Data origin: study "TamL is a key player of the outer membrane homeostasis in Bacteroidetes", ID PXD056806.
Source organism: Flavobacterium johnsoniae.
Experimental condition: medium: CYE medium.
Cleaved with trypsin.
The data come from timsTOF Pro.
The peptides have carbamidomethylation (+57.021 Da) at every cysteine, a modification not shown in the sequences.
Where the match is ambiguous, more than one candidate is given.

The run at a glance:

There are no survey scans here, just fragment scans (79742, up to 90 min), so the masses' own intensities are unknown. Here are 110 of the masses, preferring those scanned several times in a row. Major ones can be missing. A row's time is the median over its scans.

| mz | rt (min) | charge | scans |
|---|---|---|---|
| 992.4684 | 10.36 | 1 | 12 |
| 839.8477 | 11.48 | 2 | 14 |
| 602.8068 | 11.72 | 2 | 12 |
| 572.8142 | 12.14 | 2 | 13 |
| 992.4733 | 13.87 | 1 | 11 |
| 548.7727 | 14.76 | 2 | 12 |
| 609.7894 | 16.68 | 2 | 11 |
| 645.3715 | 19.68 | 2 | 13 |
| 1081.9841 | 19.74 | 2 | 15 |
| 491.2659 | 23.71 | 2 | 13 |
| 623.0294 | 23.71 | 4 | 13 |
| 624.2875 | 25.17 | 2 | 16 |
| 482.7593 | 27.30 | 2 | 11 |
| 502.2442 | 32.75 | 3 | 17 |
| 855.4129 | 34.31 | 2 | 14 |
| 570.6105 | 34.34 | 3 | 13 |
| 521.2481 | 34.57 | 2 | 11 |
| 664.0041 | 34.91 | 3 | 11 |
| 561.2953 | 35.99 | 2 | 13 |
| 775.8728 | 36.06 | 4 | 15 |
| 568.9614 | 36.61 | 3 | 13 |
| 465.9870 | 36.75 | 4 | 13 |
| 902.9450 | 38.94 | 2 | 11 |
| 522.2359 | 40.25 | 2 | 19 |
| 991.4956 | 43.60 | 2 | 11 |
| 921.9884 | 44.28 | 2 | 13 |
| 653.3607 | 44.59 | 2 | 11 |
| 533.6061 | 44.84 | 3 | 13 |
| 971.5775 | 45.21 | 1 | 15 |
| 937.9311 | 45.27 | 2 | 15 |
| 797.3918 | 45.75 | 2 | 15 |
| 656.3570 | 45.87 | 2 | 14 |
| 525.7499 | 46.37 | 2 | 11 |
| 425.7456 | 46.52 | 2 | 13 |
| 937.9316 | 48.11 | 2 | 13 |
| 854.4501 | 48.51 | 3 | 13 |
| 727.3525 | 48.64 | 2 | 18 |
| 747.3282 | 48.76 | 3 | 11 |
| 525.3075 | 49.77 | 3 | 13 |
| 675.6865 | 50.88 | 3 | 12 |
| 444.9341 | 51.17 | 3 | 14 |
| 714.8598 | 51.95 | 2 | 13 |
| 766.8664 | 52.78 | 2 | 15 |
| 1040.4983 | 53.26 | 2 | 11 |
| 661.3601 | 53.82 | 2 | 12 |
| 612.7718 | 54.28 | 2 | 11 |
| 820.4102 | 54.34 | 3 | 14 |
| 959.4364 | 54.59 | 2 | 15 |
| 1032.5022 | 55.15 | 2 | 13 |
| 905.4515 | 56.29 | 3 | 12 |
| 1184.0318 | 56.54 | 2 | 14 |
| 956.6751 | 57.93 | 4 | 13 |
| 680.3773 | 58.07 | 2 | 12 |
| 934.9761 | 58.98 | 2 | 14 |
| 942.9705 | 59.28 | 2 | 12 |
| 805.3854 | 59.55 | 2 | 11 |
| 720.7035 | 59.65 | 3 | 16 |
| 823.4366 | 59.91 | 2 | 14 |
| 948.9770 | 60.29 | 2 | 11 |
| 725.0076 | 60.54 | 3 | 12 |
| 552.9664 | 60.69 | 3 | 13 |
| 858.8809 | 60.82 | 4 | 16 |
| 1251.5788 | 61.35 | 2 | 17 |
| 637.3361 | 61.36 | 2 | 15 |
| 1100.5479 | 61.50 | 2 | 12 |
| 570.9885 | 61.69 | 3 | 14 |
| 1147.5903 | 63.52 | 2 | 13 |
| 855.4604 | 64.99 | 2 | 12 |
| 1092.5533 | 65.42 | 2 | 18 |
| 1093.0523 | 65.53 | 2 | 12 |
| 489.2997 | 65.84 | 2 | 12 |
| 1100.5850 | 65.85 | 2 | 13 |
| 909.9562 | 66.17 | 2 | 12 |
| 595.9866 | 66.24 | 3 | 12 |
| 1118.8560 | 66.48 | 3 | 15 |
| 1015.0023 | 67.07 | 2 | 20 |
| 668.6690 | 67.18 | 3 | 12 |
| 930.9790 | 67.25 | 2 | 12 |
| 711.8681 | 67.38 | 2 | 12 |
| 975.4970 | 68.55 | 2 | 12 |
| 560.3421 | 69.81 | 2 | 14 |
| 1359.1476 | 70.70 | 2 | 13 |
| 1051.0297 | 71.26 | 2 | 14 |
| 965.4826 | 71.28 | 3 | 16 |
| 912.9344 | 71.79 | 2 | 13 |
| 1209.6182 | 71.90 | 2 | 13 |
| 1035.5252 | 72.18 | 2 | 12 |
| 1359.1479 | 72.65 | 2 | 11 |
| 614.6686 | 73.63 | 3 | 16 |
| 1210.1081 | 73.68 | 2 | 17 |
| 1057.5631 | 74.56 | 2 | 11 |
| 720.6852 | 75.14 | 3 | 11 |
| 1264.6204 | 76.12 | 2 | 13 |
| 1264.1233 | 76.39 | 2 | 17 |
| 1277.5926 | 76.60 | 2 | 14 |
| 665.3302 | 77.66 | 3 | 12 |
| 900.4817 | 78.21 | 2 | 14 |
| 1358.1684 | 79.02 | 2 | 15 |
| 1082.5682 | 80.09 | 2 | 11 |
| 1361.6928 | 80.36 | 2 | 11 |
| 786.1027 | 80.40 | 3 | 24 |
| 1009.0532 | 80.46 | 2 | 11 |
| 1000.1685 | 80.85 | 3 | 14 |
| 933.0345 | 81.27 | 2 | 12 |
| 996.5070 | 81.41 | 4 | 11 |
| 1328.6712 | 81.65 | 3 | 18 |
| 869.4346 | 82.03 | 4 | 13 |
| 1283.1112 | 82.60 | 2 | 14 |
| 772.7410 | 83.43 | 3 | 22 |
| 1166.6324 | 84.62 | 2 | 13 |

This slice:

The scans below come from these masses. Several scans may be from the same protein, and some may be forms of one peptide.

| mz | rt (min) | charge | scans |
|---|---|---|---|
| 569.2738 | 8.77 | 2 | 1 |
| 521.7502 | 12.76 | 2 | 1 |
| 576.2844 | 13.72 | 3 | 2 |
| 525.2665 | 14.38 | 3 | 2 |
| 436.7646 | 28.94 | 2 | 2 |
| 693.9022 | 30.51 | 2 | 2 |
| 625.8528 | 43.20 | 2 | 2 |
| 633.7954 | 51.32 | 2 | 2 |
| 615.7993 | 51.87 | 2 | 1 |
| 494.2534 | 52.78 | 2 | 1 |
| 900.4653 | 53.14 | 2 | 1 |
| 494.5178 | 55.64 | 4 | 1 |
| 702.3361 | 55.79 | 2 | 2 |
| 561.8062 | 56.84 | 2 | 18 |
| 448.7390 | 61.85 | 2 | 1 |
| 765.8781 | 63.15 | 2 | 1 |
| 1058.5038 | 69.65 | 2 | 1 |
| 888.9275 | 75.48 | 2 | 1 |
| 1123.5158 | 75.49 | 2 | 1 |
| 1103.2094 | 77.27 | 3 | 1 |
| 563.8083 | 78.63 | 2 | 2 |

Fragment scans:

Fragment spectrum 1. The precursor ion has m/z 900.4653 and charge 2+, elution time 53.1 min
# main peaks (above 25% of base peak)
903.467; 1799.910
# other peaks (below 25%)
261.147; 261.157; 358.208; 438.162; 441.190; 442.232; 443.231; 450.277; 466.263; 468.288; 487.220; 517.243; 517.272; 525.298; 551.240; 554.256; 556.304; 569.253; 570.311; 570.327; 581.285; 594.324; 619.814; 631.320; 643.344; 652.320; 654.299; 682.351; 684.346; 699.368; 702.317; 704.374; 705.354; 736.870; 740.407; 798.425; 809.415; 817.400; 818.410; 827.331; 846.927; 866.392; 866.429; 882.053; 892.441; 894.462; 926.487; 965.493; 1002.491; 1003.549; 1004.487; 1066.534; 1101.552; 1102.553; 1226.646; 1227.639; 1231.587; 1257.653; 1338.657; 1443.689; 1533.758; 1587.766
Peak assignments: 261.157 -> y3 +GGK, 358.208 -> y4 +P, 631.320 -> y6 +CL, 817.400 -> y7 +W, 1002.491 -> y9 +NA, 1101.552 -> y10 +V, 736.870 -> y13^2 +NKE, 1587.766 -> y14 +D, 442.232 -> b4, 570.327 -> b5 +K, 699.368 -> b6 +E, 798.425 -> b7 +V, 682.351 -> b6-NH3, 894.462 -> b8-H2O, 965.493 -> b9-H2O, 818.410 -> b15-H2O^2, 1799.910 -> parent, 1102.553 -> y10 isotope
Likeliest peptide: LVDNKEVNAWCLPGGK (very high, 99%)

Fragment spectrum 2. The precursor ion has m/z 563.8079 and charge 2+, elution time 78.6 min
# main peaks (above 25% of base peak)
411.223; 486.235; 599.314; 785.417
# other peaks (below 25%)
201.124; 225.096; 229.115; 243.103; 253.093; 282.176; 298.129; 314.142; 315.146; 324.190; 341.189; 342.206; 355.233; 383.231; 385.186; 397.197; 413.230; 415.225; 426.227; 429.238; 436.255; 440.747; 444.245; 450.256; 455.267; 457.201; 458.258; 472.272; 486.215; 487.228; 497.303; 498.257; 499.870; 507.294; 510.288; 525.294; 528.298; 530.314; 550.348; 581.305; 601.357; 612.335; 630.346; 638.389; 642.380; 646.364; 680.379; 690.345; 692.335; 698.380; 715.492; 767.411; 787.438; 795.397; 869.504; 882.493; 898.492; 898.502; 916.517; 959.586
Peak assignments: 785.417 -> y6, 898.492 -> y7 +L, 229.115 -> b2 +ID, 342.206 -> b3 +L, 498.257 -> y8-H2O^2, 324.190 -> b3-H2O, 201.124 -> a2
Likeliest peptide: IDLKNCHVK (low, 45%)

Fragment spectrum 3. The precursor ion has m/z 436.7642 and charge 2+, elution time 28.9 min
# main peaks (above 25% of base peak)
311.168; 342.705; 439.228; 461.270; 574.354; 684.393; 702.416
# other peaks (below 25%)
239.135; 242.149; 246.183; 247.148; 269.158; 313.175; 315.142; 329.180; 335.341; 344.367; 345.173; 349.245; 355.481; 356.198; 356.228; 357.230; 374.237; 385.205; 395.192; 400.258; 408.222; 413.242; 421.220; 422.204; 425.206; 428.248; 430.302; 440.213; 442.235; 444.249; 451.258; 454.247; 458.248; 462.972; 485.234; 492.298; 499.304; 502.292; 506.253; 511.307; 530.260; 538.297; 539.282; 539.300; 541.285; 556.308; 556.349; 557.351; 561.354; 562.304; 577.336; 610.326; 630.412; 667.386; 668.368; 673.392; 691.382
Peak assignments: 246.183 -> y2 +VK, 374.237 -> y3 +Q, 461.270 -> y4 +S, 574.354 -> y5 +L, 702.416 -> y6 +Q, 356.228 -> y3-H2O, 444.249 -> y4-NH3, 556.349 -> y5-H2O, 684.393 -> y6-H2O, 342.705 -> y6-H2O^2, 610.326 -> b6-NH3, 428.248 -> parent-NH3^2, 242.149 -> internal-IQ, 311.168 -> internal-QLS-H2O, 329.180 -> internal-QLS
Likeliest peptide: GIQLSQVK (very high, 98%)

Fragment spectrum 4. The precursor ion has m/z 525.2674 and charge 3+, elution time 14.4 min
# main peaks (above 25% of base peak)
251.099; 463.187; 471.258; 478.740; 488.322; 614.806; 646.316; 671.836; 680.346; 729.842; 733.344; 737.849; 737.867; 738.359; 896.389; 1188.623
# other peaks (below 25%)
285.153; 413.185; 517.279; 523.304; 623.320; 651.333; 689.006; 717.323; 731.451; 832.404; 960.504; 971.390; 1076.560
Peak assignments: 517.279 -> y4, 646.316 -> y5 +E, 733.344 -> y6 +S, 832.404 -> y7 +V, 960.504 -> y8 +K, 1188.623 -> y10 +LD, 623.320 -> y11^2 +G, 680.346 -> y12^2 +N, 737.867 -> y13^2 +D, 614.806 -> y11-NH3^2, 671.836 -> y12-NH3^2
Likeliest peptide: VDNGLDKVSENQQK (very high, 99%)

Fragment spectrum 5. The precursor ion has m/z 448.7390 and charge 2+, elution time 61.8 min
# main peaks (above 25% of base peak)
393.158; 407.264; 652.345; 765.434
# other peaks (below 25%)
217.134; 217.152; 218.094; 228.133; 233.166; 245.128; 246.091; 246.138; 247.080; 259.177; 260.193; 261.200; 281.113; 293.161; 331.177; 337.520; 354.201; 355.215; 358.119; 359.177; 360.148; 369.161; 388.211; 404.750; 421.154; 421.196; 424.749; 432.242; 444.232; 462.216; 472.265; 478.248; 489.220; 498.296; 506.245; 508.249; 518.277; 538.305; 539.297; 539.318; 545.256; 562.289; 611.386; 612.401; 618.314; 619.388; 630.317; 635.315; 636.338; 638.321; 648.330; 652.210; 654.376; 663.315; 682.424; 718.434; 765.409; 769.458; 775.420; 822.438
Peak assignments: 260.193 -> y2 +IK, 407.264 -> y3 +F, 538.305 -> y4 +M, 652.345 -> y5 +N, 765.434 -> y6 +I, 245.128 -> b2 +MI, 359.177 -> b3 +N, 635.315 -> y5-NH3, 217.134 -> a2, 331.177 -> a3, 218.094 -> internal-NM-CO, 228.133 -> internal-IN, 246.091 -> internal-NM, 393.158 -> internal-NMF, 506.245 -> internal-INMF
Likeliest peptide: MINMFIK (very high, 99%)

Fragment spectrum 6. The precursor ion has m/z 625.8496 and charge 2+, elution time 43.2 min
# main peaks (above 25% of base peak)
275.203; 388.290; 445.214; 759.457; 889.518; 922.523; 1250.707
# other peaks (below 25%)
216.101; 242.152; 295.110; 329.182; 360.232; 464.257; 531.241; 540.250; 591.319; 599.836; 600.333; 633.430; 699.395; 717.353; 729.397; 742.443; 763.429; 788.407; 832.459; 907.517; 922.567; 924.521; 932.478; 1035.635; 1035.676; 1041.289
Peak assignments: 275.203 -> y2 +KK, 388.290 -> y3 +L, 759.457 -> y6 +EIE, 922.523 -> y7 +Y, 216.101 -> b2 +SQ, 329.182 -> b3 +L, 742.443 -> y6-NH3, 717.353 -> b6-NH3
Likeliest peptide: SQLYEIELKK (high, 95%)

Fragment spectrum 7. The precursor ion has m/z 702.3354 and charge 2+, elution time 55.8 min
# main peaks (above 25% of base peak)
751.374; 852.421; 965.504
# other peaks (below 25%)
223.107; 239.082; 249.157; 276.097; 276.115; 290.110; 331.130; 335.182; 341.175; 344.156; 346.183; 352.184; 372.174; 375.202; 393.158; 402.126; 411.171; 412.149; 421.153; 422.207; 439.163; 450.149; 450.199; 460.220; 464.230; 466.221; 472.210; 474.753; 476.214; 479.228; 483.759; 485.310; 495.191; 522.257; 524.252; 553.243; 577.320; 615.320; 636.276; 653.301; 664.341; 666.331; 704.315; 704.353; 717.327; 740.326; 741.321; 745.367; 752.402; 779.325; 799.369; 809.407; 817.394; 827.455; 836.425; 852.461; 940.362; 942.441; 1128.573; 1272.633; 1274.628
Peak assignments: 464.230 -> y4, 577.320 -> y5 +I, 664.341 -> y6 +S, 751.374 -> y7 +S, 852.421 -> y8 +T, 965.504 -> y9 +I, 1128.573 -> y10 +Y, 1272.633 -> y12 +GS, 276.097 -> b3 +MGS, 439.163 -> b4 +Y, 653.301 -> b6 +IT, 740.326 -> b7 +S, 421.153 -> b4-H2O, 411.171 -> a4
Likeliest peptide: MGSYITSSIGTMR (very high, 99%)

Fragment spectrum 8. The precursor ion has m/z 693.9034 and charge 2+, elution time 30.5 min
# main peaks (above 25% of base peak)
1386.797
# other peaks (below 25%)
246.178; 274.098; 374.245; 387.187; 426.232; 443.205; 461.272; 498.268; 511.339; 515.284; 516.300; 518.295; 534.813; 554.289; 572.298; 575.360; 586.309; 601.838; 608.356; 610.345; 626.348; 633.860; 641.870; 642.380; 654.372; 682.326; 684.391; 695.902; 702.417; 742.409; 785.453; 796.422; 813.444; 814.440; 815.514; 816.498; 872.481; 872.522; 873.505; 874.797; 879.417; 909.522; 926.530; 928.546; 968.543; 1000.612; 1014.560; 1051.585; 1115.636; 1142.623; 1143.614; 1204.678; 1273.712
Relative to scan 3, the neutral mass is about 514.28 Da heavier. The peaks in common include that scan's y2, y3, y4 and y6.
Peak assignments: 246.178 -> y2 +VK, 374.245 -> y3 +Q, 461.272 -> y4 +S, 702.417 -> y6 +QL, 815.514 -> y7 +I, 872.522 -> y8 +G, 1000.612 -> y9 +K, 1115.636 -> y10 +D, 601.838 -> y11^2 +S, 1273.712 -> y12 +A, 387.187 -> b4, 515.284 -> b5 +K, 572.298 -> b6 +G, 813.444 -> b8 +IQ, 926.530 -> b9 +L, 684.391 -> y6-H2O, 554.289 -> b6-H2O, 796.422 -> b8-NH3, 909.522 -> b9-NH3, 785.453 -> a8, 1386.797 -> parent
Likeliest peptide: IASDKGIQLSQVK (very high, 99%)

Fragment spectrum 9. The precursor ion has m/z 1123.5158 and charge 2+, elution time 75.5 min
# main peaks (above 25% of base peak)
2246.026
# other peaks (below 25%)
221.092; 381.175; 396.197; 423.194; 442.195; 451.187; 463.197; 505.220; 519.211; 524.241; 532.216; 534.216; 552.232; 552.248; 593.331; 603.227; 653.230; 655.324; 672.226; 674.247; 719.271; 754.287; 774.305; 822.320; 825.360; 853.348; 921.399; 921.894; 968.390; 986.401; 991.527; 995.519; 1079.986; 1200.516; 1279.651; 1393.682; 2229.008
Peak assignments: 593.331 -> y5, 991.527 -> y9, 1393.682 -> y13, 451.187 -> b4, 552.232 -> b5 +T, 754.287 -> b7 +SD, 968.390 -> b9 +VD, 534.216 -> b5-H2O, 524.241 -> a5, 2246.026 -> parent
Likeliest peptide: TGYETSDVDGVMNGNIDAFLK (high, 90%)

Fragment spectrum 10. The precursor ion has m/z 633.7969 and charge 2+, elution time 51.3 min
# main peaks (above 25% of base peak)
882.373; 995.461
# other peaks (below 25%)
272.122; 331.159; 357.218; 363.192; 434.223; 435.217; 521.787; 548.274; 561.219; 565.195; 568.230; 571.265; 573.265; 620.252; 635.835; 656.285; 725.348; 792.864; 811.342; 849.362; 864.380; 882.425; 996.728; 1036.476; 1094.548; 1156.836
Peak assignments: 363.192 -> y3 +SEK, 434.223 -> y4 +A, 811.342 -> y7 +DFD, 882.373 -> y8 +A, 995.461 -> y9 +I, 1094.548 -> y10 +V, 272.122 -> b3 +DGV, 571.265 -> b6 +IAD, 864.380 -> y8-H2O
Likeliest peptide: DGVIADFDASEK (very high, 99%)

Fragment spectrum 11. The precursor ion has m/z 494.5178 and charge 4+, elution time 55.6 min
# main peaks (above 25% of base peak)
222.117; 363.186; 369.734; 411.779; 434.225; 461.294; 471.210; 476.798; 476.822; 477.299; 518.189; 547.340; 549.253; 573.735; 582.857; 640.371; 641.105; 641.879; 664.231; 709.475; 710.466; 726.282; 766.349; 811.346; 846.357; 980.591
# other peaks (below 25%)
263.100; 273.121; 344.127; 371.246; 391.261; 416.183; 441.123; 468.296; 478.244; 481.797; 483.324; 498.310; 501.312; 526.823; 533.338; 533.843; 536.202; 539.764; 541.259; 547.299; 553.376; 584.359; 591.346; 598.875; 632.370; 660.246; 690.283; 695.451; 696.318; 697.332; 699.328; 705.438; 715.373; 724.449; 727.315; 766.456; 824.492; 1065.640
Relative to scan 10, the neutral mass is about 708.46 Da heavier. The peaks in common include that scan's y3, y4 and y7. Shifted by that mass: that scan's b3 to 980.591 (b9 here).
Peak assignments: 363.186 -> y3 +SEK, 434.225 -> y4 +A, 549.253 -> y5 +D, 696.318 -> y6 +F, 811.346 -> y7 +D, 371.246 -> b3 +TIR, 468.296 -> b4 +P, 709.475 -> b6 +LK, 824.492 -> b7 +D, 980.591 -> b9 +GV, 547.340 -> b10^2 +I, 582.857 -> b11^2 +A, 640.371 -> b12^2 +D, 481.797 -> b9-H2O^2
Likeliest peptide: TIRPLKDGVIADFDASEK (very high, 99%)

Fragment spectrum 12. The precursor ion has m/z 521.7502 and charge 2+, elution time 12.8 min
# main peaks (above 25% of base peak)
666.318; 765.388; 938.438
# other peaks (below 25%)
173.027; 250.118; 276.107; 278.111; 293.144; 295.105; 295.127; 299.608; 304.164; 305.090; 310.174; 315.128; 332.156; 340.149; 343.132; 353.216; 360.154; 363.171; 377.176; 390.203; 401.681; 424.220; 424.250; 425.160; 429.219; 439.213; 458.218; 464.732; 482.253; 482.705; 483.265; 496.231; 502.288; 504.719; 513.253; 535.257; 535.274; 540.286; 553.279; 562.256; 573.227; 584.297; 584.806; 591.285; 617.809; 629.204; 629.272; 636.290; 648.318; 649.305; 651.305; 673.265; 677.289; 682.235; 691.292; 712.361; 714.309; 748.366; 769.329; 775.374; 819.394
Peak assignments: 310.174 -> y2 +YK, 535.274 -> y4 +QP, 666.318 -> y5 +M, 765.388 -> y6 +V, 464.732 -> y7^2 +Y, 278.111 -> b2 +NY, 377.176 -> b3 +V, 636.290 -> b5 +MQ, 293.144 -> y2-NH3, 390.203 -> y3-NH3, 649.305 -> y5-NH3, 748.366 -> y6-NH3, 360.154 -> b3-NH3, 250.118 -> a2
Likeliest peptide: NYVMQPYK (high, 90%)

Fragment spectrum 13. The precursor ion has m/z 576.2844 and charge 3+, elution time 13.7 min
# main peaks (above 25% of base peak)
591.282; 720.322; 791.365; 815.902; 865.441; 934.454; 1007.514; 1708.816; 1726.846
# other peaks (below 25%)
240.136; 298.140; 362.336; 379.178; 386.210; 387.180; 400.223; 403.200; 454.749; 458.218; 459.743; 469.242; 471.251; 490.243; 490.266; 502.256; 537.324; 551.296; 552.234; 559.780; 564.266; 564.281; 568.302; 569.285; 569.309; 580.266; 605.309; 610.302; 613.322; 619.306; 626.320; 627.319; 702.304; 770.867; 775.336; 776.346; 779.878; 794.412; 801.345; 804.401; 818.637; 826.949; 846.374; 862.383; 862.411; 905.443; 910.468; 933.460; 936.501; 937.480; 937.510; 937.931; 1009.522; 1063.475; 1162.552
Peak assignments: 403.200 -> y4, 490.243 -> y5 +S, 591.282 -> y6 +T, 720.322 -> y7 +E, 791.365 -> y8 +A, 862.411 -> y9 +A, 580.266 -> y12^2 +PEA, 779.878 -> y16^2, 240.136 -> b3 +PAA, 568.302 -> b6 +EKA, 794.412 -> b8 +PE, 865.441 -> b9 +A, 1007.514 -> b11 +AA, 619.306 -> b13^2 +ET, 702.304 -> y7-H2O, 387.180 -> y8-H2O^2, 458.218 -> y10-H2O^2, 770.867 -> y16-H2O^2, 459.743 -> b10-H2O^2, 559.780 -> b12-H2O^2, 610.302 -> b13-H2O^2, 298.140 -> internal-APE
Likeliest peptide: PAAEKAPEAAAETSNGGR (very high, 99%)

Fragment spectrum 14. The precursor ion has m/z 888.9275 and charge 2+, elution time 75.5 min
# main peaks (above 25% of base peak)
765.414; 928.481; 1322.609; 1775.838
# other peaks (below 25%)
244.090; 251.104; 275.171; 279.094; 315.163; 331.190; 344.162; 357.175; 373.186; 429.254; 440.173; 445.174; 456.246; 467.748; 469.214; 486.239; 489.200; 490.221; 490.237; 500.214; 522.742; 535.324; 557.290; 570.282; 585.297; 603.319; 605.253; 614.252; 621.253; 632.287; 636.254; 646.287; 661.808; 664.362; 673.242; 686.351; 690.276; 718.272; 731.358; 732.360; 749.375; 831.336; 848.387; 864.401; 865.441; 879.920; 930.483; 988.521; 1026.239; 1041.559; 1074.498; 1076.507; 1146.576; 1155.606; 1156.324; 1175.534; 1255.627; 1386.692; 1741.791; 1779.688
Peak assignments: 469.214 -> y3 +YMR, 632.287 -> y4 +Y, 731.358 -> y5 +V, 357.175 -> b4, 456.246 -> b5 +V, 603.319 -> b6 +F, 585.297 -> b6-H2O, 686.351 -> b7-H2O, 879.920 -> parent-H2O^2
Likeliest peptide: IAGDVFTNDIVYYMR (high, 90%)
Probable co-eluting peptide: YDLNDNIYTEFLQK (2+, m/z 888.43): 275.171 -> y2, 535.324 -> y4, 621.253 -> b5, 765.414 -> y6, 928.481 -> y7, 1041.559 -> y8, 1155.606 -> y9

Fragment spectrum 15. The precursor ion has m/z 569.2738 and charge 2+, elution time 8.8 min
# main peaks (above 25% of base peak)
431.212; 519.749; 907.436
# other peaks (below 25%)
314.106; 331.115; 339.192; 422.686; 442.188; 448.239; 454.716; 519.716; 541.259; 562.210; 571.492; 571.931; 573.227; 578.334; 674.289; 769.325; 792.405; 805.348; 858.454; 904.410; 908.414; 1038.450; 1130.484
Peak assignments: 448.239 -> y4, 339.192 -> y6^2 +TK, 792.405 -> y7 +D, 907.436 -> y8 +D, 519.749 -> y9^2 +M, 562.210 -> b5, 805.348 -> b7 +KD, 904.410 -> b8 +V, 431.212 -> y4-NH3
Likeliest peptide: VMDDTKDVSK (very high, 99%)

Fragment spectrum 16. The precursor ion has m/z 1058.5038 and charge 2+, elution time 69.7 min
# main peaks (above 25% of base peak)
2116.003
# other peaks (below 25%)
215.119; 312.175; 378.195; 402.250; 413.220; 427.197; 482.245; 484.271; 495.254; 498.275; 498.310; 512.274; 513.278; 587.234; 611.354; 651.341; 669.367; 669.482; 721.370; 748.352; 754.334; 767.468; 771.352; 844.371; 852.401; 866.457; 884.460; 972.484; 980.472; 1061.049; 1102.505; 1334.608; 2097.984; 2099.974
Peak assignments: 312.175 -> y2 +HR, 427.197 -> y3 +D, 587.234 -> y4 +C, 771.352 -> y6 +LA, 1102.505 -> y9 +MLS, 1334.608 -> y11 +TM, 852.401 -> y15^2, 413.220 -> b4, 512.274 -> b5 +V, 611.354 -> b6 +V, 754.334 -> y6-NH3, 495.254 -> b5-NH3, 651.341 -> b7-NH3, 2116.003 -> parent
Likeliest peptide: NGQIVVGNTMMLSLACDHR (very high, 99%)

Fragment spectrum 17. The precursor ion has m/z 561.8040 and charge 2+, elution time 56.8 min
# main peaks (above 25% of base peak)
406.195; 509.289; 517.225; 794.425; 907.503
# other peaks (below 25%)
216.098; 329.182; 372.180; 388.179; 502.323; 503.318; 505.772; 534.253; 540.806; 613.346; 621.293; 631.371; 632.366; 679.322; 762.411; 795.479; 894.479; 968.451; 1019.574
Relative to scan 6, this peptide measures about 128.09 Da lighter. Recurring here: scan 6's b2 and b3. Shifted by that mass: scan 6's y6 to 631.371 (y5 here), y7 to 794.425 (y6 here).
Peak assignments: 502.323 -> y4, 631.371 -> y5 +E, 794.425 -> y6 +Y, 907.503 -> y7 +L, 216.098 -> b2 +SQ, 329.182 -> b3 +L, 621.293 -> b5 +YE, 613.346 -> y5-H2O, 509.289 -> y8-H2O^2, 406.195 -> internal-LYE, 534.253 -> internal-QLYE
Likeliest peptide: SQLYEIELK (very high, 99%)

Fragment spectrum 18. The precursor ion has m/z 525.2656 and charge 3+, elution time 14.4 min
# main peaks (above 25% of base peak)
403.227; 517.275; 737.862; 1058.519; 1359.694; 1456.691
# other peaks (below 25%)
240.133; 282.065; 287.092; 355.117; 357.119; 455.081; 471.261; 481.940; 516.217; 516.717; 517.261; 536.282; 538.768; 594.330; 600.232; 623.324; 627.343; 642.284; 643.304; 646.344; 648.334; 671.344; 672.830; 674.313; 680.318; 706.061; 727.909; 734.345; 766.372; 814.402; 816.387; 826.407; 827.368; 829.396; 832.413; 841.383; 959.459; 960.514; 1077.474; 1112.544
The same precursor as scan 4 and at about the same time. The peaks in common include scan 4's y4, y7, y8, y11^2 and y13^2.
Peak assignments: 403.227 -> y3 +QQK, 517.275 -> y4 +N, 832.413 -> y7 +VSE, 960.514 -> y8 +K, 623.324 -> y11^2 +GLD, 1359.694 -> y12 +N, 737.862 -> y13^2 +D, 814.402 -> y7-H2O, 1058.519 -> y9-NH3, 671.344 -> y12-H2O^2, 1456.691 -> y13-H2O
Likeliest peptide: VDNGLDKVSENQQK (very high, 99%)

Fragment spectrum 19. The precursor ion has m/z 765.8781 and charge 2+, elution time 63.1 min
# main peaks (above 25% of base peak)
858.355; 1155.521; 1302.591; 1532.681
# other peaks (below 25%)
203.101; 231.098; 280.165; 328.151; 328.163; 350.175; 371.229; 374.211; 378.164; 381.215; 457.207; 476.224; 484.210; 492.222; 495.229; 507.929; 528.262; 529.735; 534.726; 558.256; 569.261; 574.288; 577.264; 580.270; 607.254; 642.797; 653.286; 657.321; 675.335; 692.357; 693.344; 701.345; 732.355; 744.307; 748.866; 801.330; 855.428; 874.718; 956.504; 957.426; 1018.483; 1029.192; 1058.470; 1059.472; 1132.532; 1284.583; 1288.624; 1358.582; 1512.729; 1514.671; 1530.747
Peak assignments: no ion series assigned
Likeliest peptide: no reliable match

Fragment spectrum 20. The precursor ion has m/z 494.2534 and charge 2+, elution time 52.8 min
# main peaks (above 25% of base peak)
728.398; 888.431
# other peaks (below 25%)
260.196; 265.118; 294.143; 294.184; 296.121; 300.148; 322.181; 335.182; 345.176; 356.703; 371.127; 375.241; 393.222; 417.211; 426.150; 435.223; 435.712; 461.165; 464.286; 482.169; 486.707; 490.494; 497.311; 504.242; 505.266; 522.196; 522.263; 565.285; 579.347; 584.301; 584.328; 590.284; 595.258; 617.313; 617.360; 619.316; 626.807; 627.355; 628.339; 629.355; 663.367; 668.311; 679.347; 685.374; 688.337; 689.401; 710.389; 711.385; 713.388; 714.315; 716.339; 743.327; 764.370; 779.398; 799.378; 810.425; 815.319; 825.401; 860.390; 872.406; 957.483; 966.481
Peak assignments: 294.184 -> y2 +FK, 464.286 -> y4 +GL, 627.355 -> y5 +Y, 728.398 -> y6 +T, 888.431 -> y7 +C, 710.389 -> y6-H2O, 711.385 -> y6-NH3, 435.712 -> y7-H2O^2, 435.223 -> internal-TYGL, 482.169 -> internal-CTYG
Likeliest peptide: VCTYGLFK (very high, 99%)

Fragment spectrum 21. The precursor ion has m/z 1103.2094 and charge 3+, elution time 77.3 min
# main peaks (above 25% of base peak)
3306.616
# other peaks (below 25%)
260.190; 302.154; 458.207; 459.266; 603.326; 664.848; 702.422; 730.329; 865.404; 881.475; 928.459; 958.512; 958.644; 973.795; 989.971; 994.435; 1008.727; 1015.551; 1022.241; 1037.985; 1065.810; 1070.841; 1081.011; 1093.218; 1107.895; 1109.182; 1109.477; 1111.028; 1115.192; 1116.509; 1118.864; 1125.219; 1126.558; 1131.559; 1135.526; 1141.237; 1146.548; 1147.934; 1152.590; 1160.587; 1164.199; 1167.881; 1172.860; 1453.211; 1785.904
Peak assignments: no ion series assigned
Likeliest peptide: no reliable match

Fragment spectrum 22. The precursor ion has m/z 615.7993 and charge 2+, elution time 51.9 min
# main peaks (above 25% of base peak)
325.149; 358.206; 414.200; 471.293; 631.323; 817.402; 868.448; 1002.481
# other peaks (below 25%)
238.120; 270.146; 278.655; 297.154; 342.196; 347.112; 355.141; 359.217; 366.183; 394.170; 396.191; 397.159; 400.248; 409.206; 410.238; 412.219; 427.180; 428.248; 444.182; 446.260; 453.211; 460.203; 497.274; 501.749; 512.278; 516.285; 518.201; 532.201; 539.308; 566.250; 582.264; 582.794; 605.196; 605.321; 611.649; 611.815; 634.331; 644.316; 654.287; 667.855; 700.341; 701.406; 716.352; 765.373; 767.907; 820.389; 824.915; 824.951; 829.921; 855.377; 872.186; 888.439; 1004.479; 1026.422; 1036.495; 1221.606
Relative to scan 1, this peptide measures about 569.33 Da lighter. Recurring here: scan 1's y4, y6, y7 and y9.
Peak assignments: 358.206 -> y4, 471.293 -> y5 +L, 631.323 -> y6 +C, 817.402 -> y7 +W, 409.206 -> y7^2, 888.439 -> y8 +A, 1002.481 -> y9 +N, 501.749 -> y9^2, 414.200 -> b4, 325.149 -> b3-H2O, 396.191 -> b4-H2O, 582.264 -> b5-H2O, 855.377 -> b7-H2O, 460.203 -> internal-WCL, 532.201 -> internal-NAWC
Likeliest peptide: EVNAWCLPGGK (very high, 99%)

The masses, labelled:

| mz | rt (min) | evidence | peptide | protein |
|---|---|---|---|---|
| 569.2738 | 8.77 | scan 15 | VMDDTKDVSK | Endonuclease/exonuclease/phosphatase (A5FJM3) |
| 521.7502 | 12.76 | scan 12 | NYVMQPYK | prfB |
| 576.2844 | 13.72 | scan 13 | PAAEKAPEAAAETSNGGR | Dihydrolipoamide acetyltransferase component of pyruvate dehydrogenase complex (A5FJN7) |
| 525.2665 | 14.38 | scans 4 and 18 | VDNGLDKVSENQQK | Uncharacterized protein (A5FEL3) |
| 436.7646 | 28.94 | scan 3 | GIQLSQVK | Dihydrolipoamide acetyltransferase component of pyruvate dehydrogenase complex (A5FJN7) |
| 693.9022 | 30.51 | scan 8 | IASDKGIQLSQVK | Dihydrolipoamide acetyltransferase component of pyruvate dehydrogenase complex (A5FJN7) |
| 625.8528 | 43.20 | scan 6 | SQLYEIELKK | prfB |
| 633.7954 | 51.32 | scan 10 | DGVIADFDASEK | mreB |
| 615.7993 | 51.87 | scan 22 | EVNAWCLPGGK | Hypothetical lipoprotein, peptidase family M48, Ste24p (A5FGA1) |
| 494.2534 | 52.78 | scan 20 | VCTYGLFK | Endonuclease/exonuclease/phosphatase (A5FJM3) |
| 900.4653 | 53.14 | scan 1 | LVDNKEVNAWCLPGGK | Hypothetical lipoprotein, peptidase family M48, Ste24p (A5FGA1) |
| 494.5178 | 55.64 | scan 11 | TIRPLKDGVIADFDASEK | mreB |
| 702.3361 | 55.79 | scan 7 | MGSYITSSIGTMR | ABC transporter permease (A0A1J7BXD8) |
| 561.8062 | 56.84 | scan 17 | SQLYEIELK | prfB |
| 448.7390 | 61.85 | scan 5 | MINMFIK | mreB |
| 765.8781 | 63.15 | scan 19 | unknown | - |
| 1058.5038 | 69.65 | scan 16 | NGQIVVGNTMMLSLACDHR | Dihydrolipoamide acetyltransferase component of pyruvate dehydrogenase complex (A5FJN7) |
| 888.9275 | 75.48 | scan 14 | IAGDVFTNDIVYYMR | mreB |
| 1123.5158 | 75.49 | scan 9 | TGYETSDVDGVMNGNIDAFLK | prfB |
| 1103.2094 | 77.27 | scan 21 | unknown | - |
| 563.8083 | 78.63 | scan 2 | IDLKNCHVK (only a guess) | a variant or close relative of AsmA protein (A0A1M5QKM3), if the peptide is right |

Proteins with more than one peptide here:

- Scans 1 and 22: 2 peptides of Hypothetical lipoprotein, peptidase family M48, Ste24p (Fjoh_2747, A5FGA1). These scans cover residues 96-111 of its 269 residues.
- Scans 3, 8, 13 and 16: 4 peptides of Dihydrolipoamide acetyltransferase component of pyruvate dehydrogenase complex (Fjoh_1552, A5FJN7). These scans cover residues 231-248, 258-270 and 501-519 of its 545 residues.
- Scans 5, 10, 11 and 14: 4 peptides of Cell shape-determining protein MreB (mreB, A0A1B2TXW2). These scans cover residues 65-89 and 184-198 of its 342 residues.
- Scans 6, 9, 12 and 17: 4 peptides of Peptide chain release factor 2 (prfB, A0A1J7BT02). These scans cover residues 225-234, 257-264 and 271-291 of its 303 residues.
- Scans 15 and 20: 2 peptides of Endonuclease/exonuclease/phosphatase (Fjoh_1565, A5FJM3). These scans cover residues 136-143 and 208-217 of its 279 residues.